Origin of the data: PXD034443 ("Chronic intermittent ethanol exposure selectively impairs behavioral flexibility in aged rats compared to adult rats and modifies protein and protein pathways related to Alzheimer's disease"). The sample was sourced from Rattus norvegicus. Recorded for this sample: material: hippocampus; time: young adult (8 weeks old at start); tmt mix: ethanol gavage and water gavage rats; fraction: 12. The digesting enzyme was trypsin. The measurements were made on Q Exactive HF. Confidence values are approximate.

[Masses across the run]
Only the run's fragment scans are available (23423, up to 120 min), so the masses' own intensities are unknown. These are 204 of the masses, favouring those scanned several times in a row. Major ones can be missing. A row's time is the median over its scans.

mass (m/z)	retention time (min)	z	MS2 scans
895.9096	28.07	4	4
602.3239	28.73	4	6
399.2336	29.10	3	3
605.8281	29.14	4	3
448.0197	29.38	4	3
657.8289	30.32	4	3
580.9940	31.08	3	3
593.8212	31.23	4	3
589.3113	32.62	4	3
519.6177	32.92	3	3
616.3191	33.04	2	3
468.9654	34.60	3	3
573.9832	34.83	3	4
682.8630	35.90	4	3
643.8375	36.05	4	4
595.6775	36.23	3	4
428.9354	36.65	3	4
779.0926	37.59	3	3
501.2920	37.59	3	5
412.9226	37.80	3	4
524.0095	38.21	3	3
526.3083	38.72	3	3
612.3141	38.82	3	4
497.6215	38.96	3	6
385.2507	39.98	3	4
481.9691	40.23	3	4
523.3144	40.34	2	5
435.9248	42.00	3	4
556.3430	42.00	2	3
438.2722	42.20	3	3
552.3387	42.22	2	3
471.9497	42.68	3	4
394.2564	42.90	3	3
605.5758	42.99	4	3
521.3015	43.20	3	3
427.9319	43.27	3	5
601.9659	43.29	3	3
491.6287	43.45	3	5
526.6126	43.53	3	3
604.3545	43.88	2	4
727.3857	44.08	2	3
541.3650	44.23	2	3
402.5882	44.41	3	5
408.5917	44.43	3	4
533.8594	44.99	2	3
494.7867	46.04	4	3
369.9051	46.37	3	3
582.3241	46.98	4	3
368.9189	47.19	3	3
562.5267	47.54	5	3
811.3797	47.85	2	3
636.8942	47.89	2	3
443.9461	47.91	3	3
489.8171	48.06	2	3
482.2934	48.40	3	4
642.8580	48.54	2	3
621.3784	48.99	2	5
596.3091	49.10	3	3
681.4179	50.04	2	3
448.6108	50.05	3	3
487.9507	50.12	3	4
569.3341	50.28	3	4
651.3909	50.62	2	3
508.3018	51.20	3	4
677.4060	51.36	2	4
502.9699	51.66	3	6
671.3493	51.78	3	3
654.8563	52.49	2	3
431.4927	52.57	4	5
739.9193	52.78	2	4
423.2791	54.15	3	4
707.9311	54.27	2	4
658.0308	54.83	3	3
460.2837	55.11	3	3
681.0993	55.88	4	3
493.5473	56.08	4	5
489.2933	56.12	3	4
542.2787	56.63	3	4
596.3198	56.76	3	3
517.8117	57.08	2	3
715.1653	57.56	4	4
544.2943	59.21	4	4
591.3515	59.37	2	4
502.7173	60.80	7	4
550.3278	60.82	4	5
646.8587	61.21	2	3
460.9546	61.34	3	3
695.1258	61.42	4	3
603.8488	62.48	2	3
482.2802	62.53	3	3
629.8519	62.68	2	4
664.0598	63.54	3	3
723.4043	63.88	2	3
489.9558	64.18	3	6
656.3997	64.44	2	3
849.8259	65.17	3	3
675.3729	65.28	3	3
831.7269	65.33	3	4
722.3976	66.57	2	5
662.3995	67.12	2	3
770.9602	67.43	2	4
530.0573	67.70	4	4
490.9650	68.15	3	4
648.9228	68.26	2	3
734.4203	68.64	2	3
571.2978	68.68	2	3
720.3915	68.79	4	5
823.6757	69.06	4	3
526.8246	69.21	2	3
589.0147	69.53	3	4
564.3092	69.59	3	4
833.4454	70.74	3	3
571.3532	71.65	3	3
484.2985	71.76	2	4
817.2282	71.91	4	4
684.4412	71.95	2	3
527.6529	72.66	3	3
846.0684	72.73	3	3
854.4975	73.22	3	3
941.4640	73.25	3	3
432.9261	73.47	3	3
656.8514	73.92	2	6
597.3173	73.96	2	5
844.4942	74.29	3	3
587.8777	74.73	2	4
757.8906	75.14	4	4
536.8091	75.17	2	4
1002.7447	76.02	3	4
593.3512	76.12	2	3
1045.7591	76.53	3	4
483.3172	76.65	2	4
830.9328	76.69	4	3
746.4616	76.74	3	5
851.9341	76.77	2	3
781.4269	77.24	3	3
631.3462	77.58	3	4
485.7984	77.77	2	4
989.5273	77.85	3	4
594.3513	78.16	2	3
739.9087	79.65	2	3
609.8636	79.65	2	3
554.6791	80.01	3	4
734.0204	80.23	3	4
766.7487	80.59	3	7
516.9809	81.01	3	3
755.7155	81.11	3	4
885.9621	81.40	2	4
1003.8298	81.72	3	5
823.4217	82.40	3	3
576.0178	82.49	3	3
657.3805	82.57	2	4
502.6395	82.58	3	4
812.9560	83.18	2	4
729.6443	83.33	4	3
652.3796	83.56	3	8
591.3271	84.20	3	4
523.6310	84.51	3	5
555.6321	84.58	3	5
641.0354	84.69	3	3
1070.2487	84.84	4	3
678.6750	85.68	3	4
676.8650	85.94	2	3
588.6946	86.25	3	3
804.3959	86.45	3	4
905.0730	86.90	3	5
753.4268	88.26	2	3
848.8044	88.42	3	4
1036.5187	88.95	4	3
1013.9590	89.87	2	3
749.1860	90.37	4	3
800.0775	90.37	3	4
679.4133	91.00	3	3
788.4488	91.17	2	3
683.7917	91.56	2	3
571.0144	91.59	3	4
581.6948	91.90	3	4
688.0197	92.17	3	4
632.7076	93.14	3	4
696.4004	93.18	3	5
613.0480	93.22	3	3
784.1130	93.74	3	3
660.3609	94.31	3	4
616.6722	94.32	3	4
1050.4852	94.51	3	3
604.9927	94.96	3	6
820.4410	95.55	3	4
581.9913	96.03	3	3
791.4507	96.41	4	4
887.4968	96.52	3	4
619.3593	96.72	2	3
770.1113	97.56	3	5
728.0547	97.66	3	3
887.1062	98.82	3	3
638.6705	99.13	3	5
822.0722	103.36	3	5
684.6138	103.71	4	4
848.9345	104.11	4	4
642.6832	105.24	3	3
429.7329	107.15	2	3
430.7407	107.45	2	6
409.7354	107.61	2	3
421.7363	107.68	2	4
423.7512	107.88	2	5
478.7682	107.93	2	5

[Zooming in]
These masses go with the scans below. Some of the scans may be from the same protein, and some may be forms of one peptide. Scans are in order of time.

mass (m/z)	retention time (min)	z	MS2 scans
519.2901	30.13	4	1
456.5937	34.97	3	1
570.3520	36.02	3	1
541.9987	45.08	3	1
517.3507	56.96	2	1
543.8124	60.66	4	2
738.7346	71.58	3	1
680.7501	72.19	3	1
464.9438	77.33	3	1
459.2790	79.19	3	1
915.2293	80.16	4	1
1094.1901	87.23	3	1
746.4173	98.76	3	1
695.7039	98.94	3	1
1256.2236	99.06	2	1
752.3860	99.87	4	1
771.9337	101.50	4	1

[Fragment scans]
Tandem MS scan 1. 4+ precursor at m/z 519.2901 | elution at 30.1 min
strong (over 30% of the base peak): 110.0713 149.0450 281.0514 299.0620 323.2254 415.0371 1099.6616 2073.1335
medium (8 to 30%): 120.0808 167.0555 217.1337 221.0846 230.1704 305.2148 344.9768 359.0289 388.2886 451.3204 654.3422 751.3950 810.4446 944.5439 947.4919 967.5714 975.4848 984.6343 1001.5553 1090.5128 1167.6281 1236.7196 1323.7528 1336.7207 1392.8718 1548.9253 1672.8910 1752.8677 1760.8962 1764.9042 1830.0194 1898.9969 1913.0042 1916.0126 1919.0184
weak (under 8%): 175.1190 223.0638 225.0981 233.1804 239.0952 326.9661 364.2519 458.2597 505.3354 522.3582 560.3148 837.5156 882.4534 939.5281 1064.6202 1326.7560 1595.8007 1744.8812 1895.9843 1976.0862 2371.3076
Best hit: unknown

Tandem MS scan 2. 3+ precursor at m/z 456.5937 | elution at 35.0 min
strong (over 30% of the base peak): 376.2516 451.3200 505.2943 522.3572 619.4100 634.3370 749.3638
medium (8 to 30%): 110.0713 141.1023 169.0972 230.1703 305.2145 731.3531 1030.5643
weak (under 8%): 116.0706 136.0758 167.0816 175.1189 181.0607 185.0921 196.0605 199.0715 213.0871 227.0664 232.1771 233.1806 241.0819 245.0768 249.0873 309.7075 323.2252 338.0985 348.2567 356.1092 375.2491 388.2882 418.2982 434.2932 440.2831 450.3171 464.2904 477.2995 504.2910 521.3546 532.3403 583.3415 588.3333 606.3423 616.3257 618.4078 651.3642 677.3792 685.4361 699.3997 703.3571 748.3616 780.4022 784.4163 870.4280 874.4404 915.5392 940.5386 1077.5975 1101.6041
Best hit: (tmtpro)-AEEDPAK(tmtpro)
Match probability: 0.99
Source protein: Phosphatidylinositol transfer protein alpha isoform (Pitpna, P16446)
Fragment ions: internal PA-CO at 141.1023 | internal PA at 169.0972 | internal DP-CO at 185.0921 | internal DP at 213.0871 | internal ED-H2O at 227.0664 | internal ED at 245.0768 | intact tag at 305.2145 | a1 at 348.2567 | b1 at 376.2516 | y1-NH3 at 434.2932 | y1 at 451.3200 | a2 at 477.2995 | b2 at 505.2943 | y2 at 522.3572 | a3 at 606.3423 | b3-H2O at 616.3257 | y3 at 619.4100 | b3 at 634.3370 | b4-H2O at 731.3531 | b4 at 749.3638

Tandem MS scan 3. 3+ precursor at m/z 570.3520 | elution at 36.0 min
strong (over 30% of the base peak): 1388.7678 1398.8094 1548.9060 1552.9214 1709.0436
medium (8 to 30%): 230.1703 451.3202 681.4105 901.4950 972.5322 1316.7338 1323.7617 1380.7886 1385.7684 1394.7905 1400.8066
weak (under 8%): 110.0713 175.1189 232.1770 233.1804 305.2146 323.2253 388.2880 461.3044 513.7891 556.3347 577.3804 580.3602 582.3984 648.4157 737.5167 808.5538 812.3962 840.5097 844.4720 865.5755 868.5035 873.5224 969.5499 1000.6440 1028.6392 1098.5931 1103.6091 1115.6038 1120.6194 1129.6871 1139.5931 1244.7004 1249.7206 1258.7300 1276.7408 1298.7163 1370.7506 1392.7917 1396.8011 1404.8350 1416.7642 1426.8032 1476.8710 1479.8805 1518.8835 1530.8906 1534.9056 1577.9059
Best hit: (tmtpro)-K(tmtpro)AGYTEK(tmtpro)
Match probability: 0.90
Source protein: Gamma-enolase (Eno2, P07323)
Fragment ions: intact tag at 305.2146 | y1 at 451.3202 | y2 at 580.3602 | y3 at 681.4105 | b1 at 737.5167 | b2 at 808.5538 | y4 at 844.4720 | b3 at 865.5755 | y5 at 901.4950 | y6 at 972.5322 | a4 at 1000.6440 | b4 at 1028.6392 | b5 at 1129.6871 | b6 at 1258.7300 | prec at 1709.0436

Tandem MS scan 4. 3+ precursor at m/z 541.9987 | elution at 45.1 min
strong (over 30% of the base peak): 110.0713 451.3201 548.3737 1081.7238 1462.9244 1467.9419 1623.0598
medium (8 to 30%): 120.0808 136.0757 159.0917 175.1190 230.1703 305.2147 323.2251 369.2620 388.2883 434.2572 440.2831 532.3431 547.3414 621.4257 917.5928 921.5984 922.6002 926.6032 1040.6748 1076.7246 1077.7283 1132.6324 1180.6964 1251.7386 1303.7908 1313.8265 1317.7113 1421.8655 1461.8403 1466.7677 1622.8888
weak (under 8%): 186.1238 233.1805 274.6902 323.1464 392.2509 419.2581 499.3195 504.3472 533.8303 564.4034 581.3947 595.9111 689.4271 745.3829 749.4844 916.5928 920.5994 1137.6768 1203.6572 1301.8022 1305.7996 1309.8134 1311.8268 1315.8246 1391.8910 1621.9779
Best hit: K(tmtpro)AQGWQGLK(tmtpro)
Match probability: 0.85
Other possibilities: something unlisted (0.15)
Source protein: Peptidyl-prolyl cis-trans isomerase D (Ppid, Q6DGG0)
Fragment ions: immonium W at 159.0917 | intact tag at 305.2147 | y1 at 451.3201 | b2 at 504.3472 | y2 at 564.4034 | y3 at 621.4257 | b4 at 689.4271 | y4 at 749.4844

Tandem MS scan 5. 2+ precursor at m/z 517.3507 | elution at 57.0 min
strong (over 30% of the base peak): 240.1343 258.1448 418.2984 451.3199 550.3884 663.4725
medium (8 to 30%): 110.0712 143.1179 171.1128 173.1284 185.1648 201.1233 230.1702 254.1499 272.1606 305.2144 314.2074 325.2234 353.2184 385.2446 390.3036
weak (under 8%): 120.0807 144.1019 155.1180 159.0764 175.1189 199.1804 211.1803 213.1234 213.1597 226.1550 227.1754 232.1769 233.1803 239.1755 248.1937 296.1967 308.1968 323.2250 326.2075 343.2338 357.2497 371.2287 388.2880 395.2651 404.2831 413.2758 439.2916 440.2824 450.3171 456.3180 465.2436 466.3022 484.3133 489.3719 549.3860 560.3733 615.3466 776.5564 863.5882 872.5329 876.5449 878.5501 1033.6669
Best hit: VASLLVK(tmtpro)
Match probability: 0.98
Source protein: Hypoxanthine-guanine phosphoribosyltransferase (Hprt1, P27605)
Fragment ions: a2 at 143.1179 | internal AS at 159.0764 | b2 at 171.1128 | internal SL-CO at 173.1284 | internal LV-CO at 185.1648 | internal LL-CO at 199.1804 | internal SL at 201.1233 | internal LV at 213.1597 | internal LL at 227.1754 | b3-H2O at 240.1343 | internal ASL-H2O at 254.1499 | b3 at 258.1448 | internal ASL at 272.1606 | internal SLL-H2O at 296.1967 | intact tag at 305.2144 | internal SLL at 314.2074 | a4 at 343.2338 | b4-H2O at 353.2184 | b4 at 371.2287 | internal ASLL at 385.2446 | internal SLLV at 413.2758 | y1 at 451.3199 | a5 at 456.3180 | b5-H2O at 466.3022 | b5 at 484.3133 | y2 at 550.3884 | y3 at 663.4725 | y4 at 776.5564 | y5 at 863.5882

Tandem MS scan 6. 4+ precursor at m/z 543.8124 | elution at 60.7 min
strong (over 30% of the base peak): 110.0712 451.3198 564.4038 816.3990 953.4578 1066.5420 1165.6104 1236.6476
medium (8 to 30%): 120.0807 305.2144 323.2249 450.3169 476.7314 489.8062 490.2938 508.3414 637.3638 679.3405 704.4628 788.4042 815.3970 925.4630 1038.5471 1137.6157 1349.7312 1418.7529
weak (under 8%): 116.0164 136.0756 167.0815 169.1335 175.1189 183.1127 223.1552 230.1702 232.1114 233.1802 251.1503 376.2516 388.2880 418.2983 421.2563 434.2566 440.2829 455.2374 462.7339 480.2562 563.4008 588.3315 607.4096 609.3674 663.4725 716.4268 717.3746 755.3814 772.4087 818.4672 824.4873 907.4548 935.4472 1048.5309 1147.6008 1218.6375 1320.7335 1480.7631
Best hit: (tmtpro)-EMGGHHIVALC(cam)VLK(tmtpro)
Match probability: 0.99
Source protein: Hypoxanthine-guanine phosphoribosyltransferase (Hprt1, P27605)
Fragment ions: immonium H at 110.0712 | internal HI-CO at 223.1552 | internal HI at 251.1503 | intact tag at 305.2144 | internal HIVA at 421.2563 | b1 at 434.2566 | y1 at 451.3198 | y2 at 564.4038 | y3 at 663.4725 | b4 at 679.3405 | b11++ at 755.3814 | a5 at 788.4042 | b5 at 816.3990 | a6 at 925.4630 | b6-H2O at 935.4472 | b6 at 953.4578 | a7 at 1038.5471 | b7-H2O at 1048.5309 | b7 at 1066.5420 | a8 at 1137.6157 | b8-H2O at 1147.6008 | b8 at 1165.6104 | b9-H2O at 1218.6375 | b9 at 1236.6476 | b10 at 1349.7312
Further peaks fit a co-eluting peptide: (tmtpro)-GAGFPSTPVGK(tmtpro), 3+, precursor 542.66. Ions: b3 at 490.2938 | y2 at 508.3414 | y3 at 607.4096 | b4 at 637.3638 | y4 at 704.4628

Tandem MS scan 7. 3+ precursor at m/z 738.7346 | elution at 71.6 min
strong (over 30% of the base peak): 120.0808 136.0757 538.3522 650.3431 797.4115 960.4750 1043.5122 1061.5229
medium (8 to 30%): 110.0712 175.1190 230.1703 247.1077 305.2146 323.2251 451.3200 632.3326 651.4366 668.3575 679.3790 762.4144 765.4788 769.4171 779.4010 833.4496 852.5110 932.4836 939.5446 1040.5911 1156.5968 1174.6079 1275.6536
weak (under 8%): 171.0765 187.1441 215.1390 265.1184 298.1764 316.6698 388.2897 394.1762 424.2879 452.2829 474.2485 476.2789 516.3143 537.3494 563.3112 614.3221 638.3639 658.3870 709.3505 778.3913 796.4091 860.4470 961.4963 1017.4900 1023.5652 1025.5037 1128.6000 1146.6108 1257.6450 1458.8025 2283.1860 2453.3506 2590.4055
Best hit: (tmtpro)-GNSSFYTLTSSNISK(tmtpro)
Match probability: 0.99
Source protein: Nuclear pore complex protein Nup133 (Nup133, D3Z8B2)
Fragment ions: immonium F at 120.0808 | immonium Y at 136.0757 | internal TL-CO at 187.1441 | internal TL at 215.1390 | internal YT-H2O at 247.1077 | internal YT at 265.1184 | intact tag at 305.2146 | y1 at 451.3200 | b2 at 476.2789 | y2 at 538.3522 | b3 at 563.3112 | b4-H2O at 632.3326 | b4 at 650.3431 | y3 at 651.4366 | y4 at 765.4788 | a5 at 769.4171 | b5-H2O at 779.4010 | b5 at 797.4115 | y5 at 852.5110 | a6 at 932.4836 | y6 at 939.5446 | b6 at 960.4750 | y7-NH3 at 1023.5652 | y7 at 1040.5911 | b7-H2O at 1043.5122 | b7 at 1061.5229 | a8 at 1146.6108 | b8-H2O at 1156.5968 | b8 at 1174.6079 | b9-H2O at 1257.6450 | b9 at 1275.6536

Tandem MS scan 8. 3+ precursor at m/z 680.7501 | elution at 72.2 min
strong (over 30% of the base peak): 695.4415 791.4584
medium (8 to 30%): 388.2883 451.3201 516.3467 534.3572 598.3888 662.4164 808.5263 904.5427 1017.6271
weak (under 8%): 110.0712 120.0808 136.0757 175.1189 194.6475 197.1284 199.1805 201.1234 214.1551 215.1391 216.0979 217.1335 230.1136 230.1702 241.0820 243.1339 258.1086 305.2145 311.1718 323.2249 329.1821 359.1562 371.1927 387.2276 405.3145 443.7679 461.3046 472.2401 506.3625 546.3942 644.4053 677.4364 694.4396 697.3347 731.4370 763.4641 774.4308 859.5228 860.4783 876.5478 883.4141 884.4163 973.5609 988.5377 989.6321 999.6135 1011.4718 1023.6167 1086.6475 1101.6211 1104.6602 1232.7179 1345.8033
Best hit: K(tmtpro)TQEILSQLPFK(tmtpro)
Match probability: 0.95
Other possibilities: (tmtpro)-KTQEILSQLPFK(tmtpro) (0.05)
Same sequence; the site is what is uncertain.
Source protein: Glutaredoxin-1 (Glrx, Q9ESH6)
Fragment ions (best match): immonium F at 120.0808 | internal LS at 201.1234 | internal EI-CO at 215.1391 | internal SQ at 216.0979 | internal TQ at 230.1136 | internal EI at 243.1339 | internal QE at 258.1086 | intact tag at 305.2145 | internal LSQ-H2O at 311.1718 | internal LSQ at 329.1821 | internal TQE at 359.1562 | internal QEI at 371.1927 | b4-H2O++ at 387.2276 | a1 at 405.3145 | b5-H2O++ at 443.7679 | y1 at 451.3201 | internal TQEI at 472.2401 | a2 at 506.3625 | b2-H2O at 516.3467 | b2 at 534.3572 | y2 at 598.3888 | b3-H2O at 644.4053 | b3 at 662.4164 | y3 at 695.4415 | a4 at 763.4641 | b4-NH3 at 774.4308 | b4 at 791.4584 | y4 at 808.5263 | a5 at 876.5478 | b5 at 904.5427 | a6 at 989.6321 | b6-H2O at 999.6135 | b6 at 1017.6271 | y6 at 1023.6167 | b7-H2O at 1086.6475 | b7 at 1104.6602 | b8 at 1232.7179 | b9 at 1345.8033

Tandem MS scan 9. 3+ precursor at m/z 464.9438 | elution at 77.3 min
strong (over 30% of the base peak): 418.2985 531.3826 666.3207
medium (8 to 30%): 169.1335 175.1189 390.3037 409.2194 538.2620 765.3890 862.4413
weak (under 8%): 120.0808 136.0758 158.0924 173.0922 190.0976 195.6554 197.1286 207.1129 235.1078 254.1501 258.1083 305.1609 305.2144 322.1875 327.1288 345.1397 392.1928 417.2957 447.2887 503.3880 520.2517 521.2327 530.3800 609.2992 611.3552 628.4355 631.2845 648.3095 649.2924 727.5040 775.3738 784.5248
Best hit: (tmtpro)-ILPVGAESFR
Match probability: 0.99
Source protein: Gamma-enolase (Eno2, P07323)
Fragment ions: immonium F at 120.0808 | y1-NH3 at 158.0924 | internal PV-CO at 169.1335 | y1 at 175.1189 | internal PV at 197.1286 | internal SF-CO at 207.1129 | internal SF at 235.1078 | internal PVG at 254.1501 | internal GAE at 258.1083 | y2-NH3 at 305.1609 | intact tag at 305.2144 | y2 at 322.1875 | internal GAES at 345.1397 | a1 at 390.3037 | y3-NH3 at 392.1928 | y3 at 409.2194 | b1 at 418.2985 | a2 at 503.3880 | y4-H2O at 520.2517 | y4-NH3 at 521.2327 | b2 at 531.3826 | y4 at 538.2620 | y5 at 609.2992 | b3 at 628.4355 | y6-H2O at 648.3095 | y6-NH3 at 649.2924 | y6 at 666.3207 | b4 at 727.5040 | y7 at 765.3890 | b5 at 784.5248 | y8 at 862.4413

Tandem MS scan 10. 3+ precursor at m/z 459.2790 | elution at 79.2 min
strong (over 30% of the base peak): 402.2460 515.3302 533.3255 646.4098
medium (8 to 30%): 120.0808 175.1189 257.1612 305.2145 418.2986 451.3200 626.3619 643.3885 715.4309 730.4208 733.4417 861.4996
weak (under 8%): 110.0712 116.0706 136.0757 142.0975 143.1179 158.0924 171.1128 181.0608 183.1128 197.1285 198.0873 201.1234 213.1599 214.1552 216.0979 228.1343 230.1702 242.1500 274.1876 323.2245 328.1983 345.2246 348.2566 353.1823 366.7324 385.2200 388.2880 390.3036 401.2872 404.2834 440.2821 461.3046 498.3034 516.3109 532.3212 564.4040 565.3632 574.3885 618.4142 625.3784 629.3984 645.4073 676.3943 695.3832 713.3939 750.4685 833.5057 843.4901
Best hit: (tmtpro)-LDLSQLGAVR
Match probability: 0.99
Source protein: Tectonin beta-propeller repeat containing 2 (Tecpr2, A0ABK0LI88)
Fragment ions: internal LG-CO at 143.1179 | y1-NH3 at 158.0924 | internal LG at 171.1128 | y1 at 175.1189 | internal LS-H2O at 183.1128 | internal SQ-H2O at 198.0873 | internal LS at 201.1234 | internal QL-CO at 214.1552 | internal SQ at 216.0979 | internal GAV at 228.1343 | internal QL at 242.1500 | y2-NH3 at 257.1612 | y2 at 274.1876 | intact tag at 305.2145 | y3-NH3 at 328.1983 | y3 at 345.2246 | y4-NH3 at 385.2200 | a1 at 390.3036 | y4 at 402.2460 | b1 at 418.2986 | y5-NH3 at 498.3034 | y5 at 515.3302 | b2 at 533.3255 | a3 at 618.4142 | y6-NH3 at 626.3619 | y6 at 643.3885 | b3 at 646.4098 | y7-NH3 at 713.3939 | b4-H2O at 715.4309 | y7 at 730.4208 | b4 at 733.4417 | a5 at 833.5057 | b5 at 861.4996

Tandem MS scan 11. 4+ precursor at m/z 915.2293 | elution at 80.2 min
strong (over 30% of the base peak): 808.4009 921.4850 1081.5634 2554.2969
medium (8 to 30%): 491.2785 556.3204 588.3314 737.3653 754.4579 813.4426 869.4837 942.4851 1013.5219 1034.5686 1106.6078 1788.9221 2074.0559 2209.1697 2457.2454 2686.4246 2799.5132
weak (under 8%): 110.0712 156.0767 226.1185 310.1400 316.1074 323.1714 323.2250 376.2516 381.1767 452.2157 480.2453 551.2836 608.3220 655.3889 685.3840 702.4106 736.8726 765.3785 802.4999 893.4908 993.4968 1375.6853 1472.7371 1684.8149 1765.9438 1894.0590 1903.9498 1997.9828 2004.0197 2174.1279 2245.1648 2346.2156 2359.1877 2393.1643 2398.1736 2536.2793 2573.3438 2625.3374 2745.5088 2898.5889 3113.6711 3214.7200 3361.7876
Best hit: (tmtpro)-SSEEALIAPPDAVAVDC(cam)K(tmtpro)DPDDVVPVGQR
Match probability: 0.99
Source protein: Integral membrane protein 2B (Itm2b, Q5XIE8)
Fragment ions: internal PPD at 310.1400 | internal APPD at 381.1767 | internal PPDAV at 480.2453 | internal PPDAVA at 551.2836 | y5 at 556.3204 | b3 at 608.3220 | y6 at 655.3889 | b4 at 737.3653 | y7 at 754.4579 | b5 at 808.4009 | y8 at 869.4837 | a6 at 893.4908 | b6 at 921.4850 | y15-NH3++ at 993.4968 | b7 at 1034.5686 | y10 at 1081.5634 | y13 at 1788.9221 | y14 at 1903.9498 | y16 at 2074.0559 | y19 at 2359.1877 | y21-NH3 at 2536.2793

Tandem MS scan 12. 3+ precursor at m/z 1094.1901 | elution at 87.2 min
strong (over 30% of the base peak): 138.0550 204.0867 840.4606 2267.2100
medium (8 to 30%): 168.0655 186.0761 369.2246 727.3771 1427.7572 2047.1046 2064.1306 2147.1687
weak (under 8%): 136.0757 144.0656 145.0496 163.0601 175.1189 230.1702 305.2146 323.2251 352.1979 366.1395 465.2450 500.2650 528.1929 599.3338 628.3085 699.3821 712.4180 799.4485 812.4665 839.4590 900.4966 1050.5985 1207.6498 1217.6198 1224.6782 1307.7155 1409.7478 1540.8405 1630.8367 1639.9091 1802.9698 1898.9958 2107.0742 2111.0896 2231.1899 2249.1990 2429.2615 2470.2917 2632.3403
Best hit: (tmtpro)-C(cam)YVIPLN(HexNAc2Hex5)TSIVMPPR
Match probability: 0.90
Source protein: Integral membrane protein 2B (Itm2b, Q5XIE8)
Fragment ions: immonium Y at 136.0757 | oxonium HexNAc fragment at 138.0550 | oxonium HexNAc fragment at 144.0656 | oxonium HexNAc-2H2O at 168.0655 | y1 at 175.1189 | oxonium HexNAc-H2O at 186.0761 | oxonium HexNAc at 204.0867 | intact tag at 305.2146 | y3-NH3 at 352.1979 | oxonium HexHexNAc at 366.1395 | y3 at 369.2246 | b1 at 465.2450 | y4 at 500.2650 | oxonium Hex2HexNAc at 528.1929 | y5 at 599.3338 | b2 at 628.3085 | a3 at 699.3821 | y6 at 712.4180 | b3 at 727.3771 | y7 at 799.4485 | a4 at 812.4665 | b4 at 840.4606 | y8 at 900.4966 | b6 at 1050.5985 | y11-NH3 at 1207.6498 | y11 at 1224.6782 | Y0 at 2064.1306 | Y1 at 2267.2100 | Y2 at 2470.2917 | Y3 at 2632.3403

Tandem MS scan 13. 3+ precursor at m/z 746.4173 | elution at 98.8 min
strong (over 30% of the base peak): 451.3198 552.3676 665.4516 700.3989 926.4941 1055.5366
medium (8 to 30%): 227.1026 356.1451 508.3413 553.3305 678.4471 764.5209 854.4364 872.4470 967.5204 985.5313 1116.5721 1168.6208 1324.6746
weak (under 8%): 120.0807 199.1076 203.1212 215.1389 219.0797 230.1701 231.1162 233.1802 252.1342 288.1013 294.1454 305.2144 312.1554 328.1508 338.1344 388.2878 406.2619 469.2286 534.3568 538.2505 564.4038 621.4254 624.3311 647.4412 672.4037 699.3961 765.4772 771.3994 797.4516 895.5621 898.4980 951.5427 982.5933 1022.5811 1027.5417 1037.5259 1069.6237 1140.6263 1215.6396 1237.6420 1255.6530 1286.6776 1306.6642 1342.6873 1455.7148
Best hit: (tmtpro)-TFFPEEISSMVLTK(tmtpro)
Match probability: 0.99
Source protein: Heat shock-related 70 kDa protein 2 (Hspa2, P14659)
Fragment ions: immonium F at 120.0807 | internal PE-CO at 199.1076 | internal MV-CO at 203.1212 | internal LT at 215.1389 | internal SM at 219.0797 | internal PE at 227.1026 | internal MV at 231.1162 | intact tag at 305.2144 | internal PEE-H2O at 338.1344 | internal PEE at 356.1451 | b1 at 406.2619 | y1 at 451.3198 | internal PEEI at 469.2286 | y2-H2O at 534.3568 | y2 at 552.3676 | b2 at 553.3305 | y3-H2O at 647.4412 | y3 at 665.4516 | a3 at 672.4037 | b3 at 700.3989 | y4 at 764.5209 | b4 at 797.4516 | y5 at 895.5621 | a5 at 898.4980 | b5 at 926.4941 | y6 at 982.5933 | a6 at 1027.5417 | b6-H2O at 1037.5259 | b6 at 1055.5366 | y7 at 1069.6237 | a7 at 1140.6263 | b7 at 1168.6208 | b8-H2O at 1237.6420 | b8 at 1255.6530 | b9-H2O at 1324.6746 | b9 at 1342.6873 | b10-H2O at 1455.7148
Further peaks fit a co-eluting peptide: (tmtpro)-GFDFTLMVAGESGLGK(tmtpro), 3+, precursor 746.41. Ions: y2 at 508.3413 | y3 at 621.4254 | b3 at 624.3311 | y4 at 678.4471 | y5 at 765.4772 | b4 at 771.3994 | b5 at 872.4470 | y7 at 951.5427 | b6 at 985.5313 | y8 at 1022.5811 | b7 at 1116.5721 | b8 at 1215.6396 | b9 at 1286.6776

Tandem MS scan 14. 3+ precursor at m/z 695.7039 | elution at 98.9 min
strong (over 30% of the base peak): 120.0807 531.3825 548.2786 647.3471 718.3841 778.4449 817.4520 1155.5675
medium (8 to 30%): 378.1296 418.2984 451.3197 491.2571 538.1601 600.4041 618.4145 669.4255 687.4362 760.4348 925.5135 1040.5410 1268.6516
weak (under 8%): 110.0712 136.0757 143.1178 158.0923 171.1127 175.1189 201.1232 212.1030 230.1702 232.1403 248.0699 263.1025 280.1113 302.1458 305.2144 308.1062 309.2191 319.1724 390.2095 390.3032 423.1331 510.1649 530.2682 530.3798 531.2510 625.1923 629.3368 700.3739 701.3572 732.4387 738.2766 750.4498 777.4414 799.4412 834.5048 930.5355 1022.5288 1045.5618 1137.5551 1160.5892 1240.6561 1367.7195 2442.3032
Best hit: (tmtpro)-LLSC(cam)FDDLVAVGTASGR
Match probability: 0.99
Source protein: Tectonin beta-propeller repeat containing 2 (Tecpr2, A0ABK0LI88)
Fragment ions: immonium F at 120.0807 | internal VA-CO at 143.1178 | y1-NH3 at 158.0923 | internal VA at 171.1127 | y1 at 175.1189 | internal LS at 201.1232 | y2 at 232.1403 | internal SC(cam) at 248.0699 | internal FD at 263.1025 | internal C(cam)F-CO at 280.1113 | y3-NH3 at 302.1458 | intact tag at 305.2144 | internal C(cam)F at 308.1062 | y3 at 319.1724 | internal FDD at 378.1296 | y4 at 390.2095 | a1 at 390.3032 | b1 at 418.2984 | internal C(cam)FD at 423.1331 | y5 at 491.2571 | internal SC(cam)FD at 510.1649 | y6-H2O at 530.2682 | y6-NH3 at 531.2510 | b2 at 531.3825 | internal C(cam)FDD at 538.1601 | y6 at 548.2786 | b3-H2O at 600.4041 | b3 at 618.4145 | y7-H2O at 629.3368 | y7 at 647.3471 | y8-H2O at 700.3739 | y8-NH3 at 701.3572 | y8 at 718.3841 | a4 at 750.4498 | b4-H2O at 760.4348 | b4 at 778.4449 | y9-H2O at 799.4412 | y9 at 817.4520 | b5 at 925.5135 | y10 at 930.5355 | b6-H2O at 1022.5288 | b6 at 1040.5410 | y11 at 1045.5618 | b7-H2O at 1137.5551 | b7 at 1155.5675 | y12 at 1160.5892 | a8 at 1240.6561 | b8 at 1268.6516 | b9 at 1367.7195

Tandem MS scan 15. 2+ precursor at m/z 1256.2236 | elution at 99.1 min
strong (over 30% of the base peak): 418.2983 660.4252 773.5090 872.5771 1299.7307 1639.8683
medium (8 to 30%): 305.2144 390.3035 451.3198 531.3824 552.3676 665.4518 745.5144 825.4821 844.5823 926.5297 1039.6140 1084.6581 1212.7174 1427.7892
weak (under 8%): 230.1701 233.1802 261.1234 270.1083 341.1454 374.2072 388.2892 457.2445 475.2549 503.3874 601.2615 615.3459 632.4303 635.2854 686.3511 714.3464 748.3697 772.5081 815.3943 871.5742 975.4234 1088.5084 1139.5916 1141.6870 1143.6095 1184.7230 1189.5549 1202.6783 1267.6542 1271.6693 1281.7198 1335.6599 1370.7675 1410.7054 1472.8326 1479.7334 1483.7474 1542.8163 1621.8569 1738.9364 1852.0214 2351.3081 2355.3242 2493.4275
Best hit: (tmtpro)-IIELVPDGAPYITC(cam)ITK(tmtpro)
Match probability: 0.99
Source protein: Sodium/potassium-transporting ATPase subunit beta-3 (Atp1b3, Q63377)
Fragment ions: internal PY at 261.1234 | internal PDG at 270.1083 | intact tag at 305.2144 | internal PDGA at 341.1454 | internal PYI at 374.2072 | a1 at 390.3035 | b1 at 418.2983 | y1 at 451.3198 | internal PYIT at 475.2549 | a2 at 503.3874 | b2 at 531.3824 | y2 at 552.3676 | internal PDGAPY at 601.2615 | a3 at 632.4303 | internal PYITC(cam) at 635.2854 | b3 at 660.4252 | y3 at 665.4518 | a4 at 745.5144 | internal PYITC(cam)I at 748.3697 | b4 at 773.5090 | y4 at 825.4821 | a5 at 844.5823 | b5 at 872.5771 | y5 at 926.5297 | y6 at 1039.6140 | b7 at 1084.6581 | b8 at 1141.6870 | a9 at 1184.7230 | y7 at 1202.6783 | b9 at 1212.7174 | y8-H2O at 1281.7198 | y8 at 1299.7307 | y9 at 1370.7675 | y10 at 1427.7892 | b11 at 1472.8326 | y11 at 1542.8163 | y12-H2O at 1621.8569 | y12 at 1639.8683 | y13 at 1738.9364 | y14 at 1852.0214

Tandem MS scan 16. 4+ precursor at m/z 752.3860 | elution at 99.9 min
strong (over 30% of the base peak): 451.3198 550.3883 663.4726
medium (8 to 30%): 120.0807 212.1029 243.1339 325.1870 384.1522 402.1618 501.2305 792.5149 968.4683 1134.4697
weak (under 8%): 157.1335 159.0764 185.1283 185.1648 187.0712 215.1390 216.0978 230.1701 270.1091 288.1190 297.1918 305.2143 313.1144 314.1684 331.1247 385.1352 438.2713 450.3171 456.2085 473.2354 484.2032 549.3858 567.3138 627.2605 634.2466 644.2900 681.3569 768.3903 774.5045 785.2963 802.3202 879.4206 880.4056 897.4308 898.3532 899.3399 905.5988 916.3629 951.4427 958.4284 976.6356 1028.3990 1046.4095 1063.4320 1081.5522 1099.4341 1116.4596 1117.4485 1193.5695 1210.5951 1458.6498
Best hit: DATNVGDEGGFAPNILENSEALELVK(tmtpro)
Match probability: 0.99
Source protein: Gamma-enolase (Eno2, P07323)
Fragment ions: immonium F at 120.0807 | internal AL-CO at 157.1335 | a2 at 159.0764 | internal AL at 185.1283 | b2 at 187.0712 | internal PN at 212.1029 | internal LE-CO at 215.1390 | internal TN at 216.0978 | internal LE at 243.1339 | b3-H2O at 270.1091 | b3 at 288.1190 | intact tag at 305.2143 | internal ENS-H2O at 313.1144 | internal EAL at 314.1684 | internal PNI at 325.1870 | internal ENS at 331.1247 | b4-H2O at 384.1522 | b4-NH3 at 385.1352 | b4 at 402.1618 | internal PNIL at 438.2713 | y1 at 451.3198 | a5 at 473.2354 | b5-NH3 at 484.2032 | b5 at 501.2305 | y2 at 550.3883 | internal PNILE at 567.3138 | y3 at 663.4726 | internal PNILEN at 681.3569 | y4-H2O at 774.5045 | b8-NH3 at 785.2963 | y4 at 792.5149 | b8 at 802.3202 | b10-H2O at 898.3532 | b10-NH3 at 899.3399 | y5 at 905.5988 | b10 at 916.3629 | y6 at 976.6356 | b11-NH3 at 1046.4095 | b11 at 1063.4320 | b12-H2O at 1116.4596 | b12-NH3 at 1117.4485 | b12 at 1134.4697 | b15 at 1458.6498

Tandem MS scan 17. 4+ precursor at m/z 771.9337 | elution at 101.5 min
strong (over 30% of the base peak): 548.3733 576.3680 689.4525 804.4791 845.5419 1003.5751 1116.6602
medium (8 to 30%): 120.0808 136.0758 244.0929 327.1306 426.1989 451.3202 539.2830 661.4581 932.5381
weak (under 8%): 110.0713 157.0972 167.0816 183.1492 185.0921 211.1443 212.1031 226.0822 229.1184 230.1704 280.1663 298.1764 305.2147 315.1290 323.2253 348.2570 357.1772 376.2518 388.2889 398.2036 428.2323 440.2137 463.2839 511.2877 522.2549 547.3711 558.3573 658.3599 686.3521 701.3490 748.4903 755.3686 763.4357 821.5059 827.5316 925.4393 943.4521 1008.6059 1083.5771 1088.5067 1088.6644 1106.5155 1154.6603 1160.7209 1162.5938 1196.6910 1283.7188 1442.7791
Best hit: (tmtpro)-ASLLDQALPNDVLFSSTYPSLPK(tmtpro)
Match probability: 0.99
Source protein: a variant or close relative of Signal-induced proliferation-associated 1-like protein 1 (Sipa1l1, O35412)
Fragment ions: immonium F at 120.0808 | immonium Y at 136.0758 | internal PS-CO at 157.0972 | internal PS-H2O at 167.0816 | internal LP-CO at 183.1492 | internal PS at 185.0921 | internal LP at 211.1443 | internal PN at 212.1031 | internal LD at 229.1184 | internal DQ at 244.0929 | internal PSL-H2O at 280.1663 | internal PSL at 298.1764 | intact tag at 305.2147 | internal DQA at 315.1290 | internal PND at 327.1306 | a1 at 348.2570 | internal LDQ at 357.1772 | b1 at 376.2518 | internal PNDV at 426.1989 | internal LPND at 440.2137 | y1 at 451.3202 | b2 at 463.2839 | internal PNDVL at 539.2830 | y2 at 548.3733 | b3-H2O at 558.3573 | b3 at 576.3680 | y3 at 661.4581 | internal PNDVLF at 686.3521 | b4 at 689.4525 | y4 at 748.4903 | y11-H2O++ at 763.4357 | b5 at 804.4791 | y5-H2O at 827.5316 | y5 at 845.5419 | b6 at 932.5381 | b7 at 1003.5751 | y6 at 1008.6059 | a8 at 1088.6644 | b8 at 1116.6602 | y8 at 1196.6910 | y9 at 1283.7188 | b11 at 1442.7791

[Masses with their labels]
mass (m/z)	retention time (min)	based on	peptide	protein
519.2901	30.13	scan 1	no label	-
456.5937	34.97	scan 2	(tmtpro)-AEEDPAK(tmtpro)	Pitpna
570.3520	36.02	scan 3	(tmtpro)-K(tmtpro)AGYTEK(tmtpro)	Eno2
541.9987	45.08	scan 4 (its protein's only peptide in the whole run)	K(tmtpro)AQGWQGLK(tmtpro)	Ppid (rests on one peptide)
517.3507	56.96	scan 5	VASLLVK(tmtpro)	Hprt1
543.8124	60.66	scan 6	(tmtpro)-EMGGHHIVALC(cam)VLK(tmtpro)	Hprt1
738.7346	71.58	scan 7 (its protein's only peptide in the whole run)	(tmtpro)-GNSSFYTLTSSNISK(tmtpro)	Nup133 (rests on one peptide)
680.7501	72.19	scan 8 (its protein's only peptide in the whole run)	K(tmtpro)TQEILSQLPFK(tmtpro) (site uncertain)	Glrx (rests on one peptide)
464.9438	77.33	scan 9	(tmtpro)-ILPVGAESFR	Eno2
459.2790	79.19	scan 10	(tmtpro)-LDLSQLGAVR	Tecpr2
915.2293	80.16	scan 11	(tmtpro)-SSEEALIAPPDAVAVDC(cam)K(tmtpro)DPDDVVPVGQR	Itm2b
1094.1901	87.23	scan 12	(tmtpro)-C(cam)YVIPLN(HexNAc2Hex5)TSIVMPPR	Itm2b
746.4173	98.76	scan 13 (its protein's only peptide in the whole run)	(tmtpro)-TFFPEEISSMVLTK(tmtpro)	Hspa2 (rests on one peptide)
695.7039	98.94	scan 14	(tmtpro)-LLSC(cam)FDDLVAVGTASGR	Tecpr2
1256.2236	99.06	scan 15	(tmtpro)-IIELVPDGAPYITC(cam)ITK(tmtpro)	Atp1b3
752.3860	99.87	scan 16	DATNVGDEGGFAPNILENSEALELVK(tmtpro)	Eno2
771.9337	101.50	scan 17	(tmtpro)-ASLLDQALPNDVLFSSTYPSLPK(tmtpro)	a variant or close relative of Sipa1l1

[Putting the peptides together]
- Scans 3, 9 and 16: 3 peptides of Gamma-enolase (Eno2, P07323). These scans cover residues 170-179, 203-228 and 233-239 of its 434 residues.
- Scans 5 and 6: 2 peptides of Hypoxanthine-guanine phosphoribosyltransferase (Hprt1, P27605). These scans cover residues 56-69 and 160-166 of its 218 residues.
- Scans 10 and 14: 2 peptides of Tectonin beta-propeller repeat containing 2 (Tecpr2, A0ABK0LI88). These scans cover residues 148-164 and 1279-1288 of its 1481 residues.
- Scans 11 and 12: 2 peptides of Integral membrane protein 2B (Itm2b, Q5XIE8). These scans cover residues 22-50 and 164-178 of its 266 residues.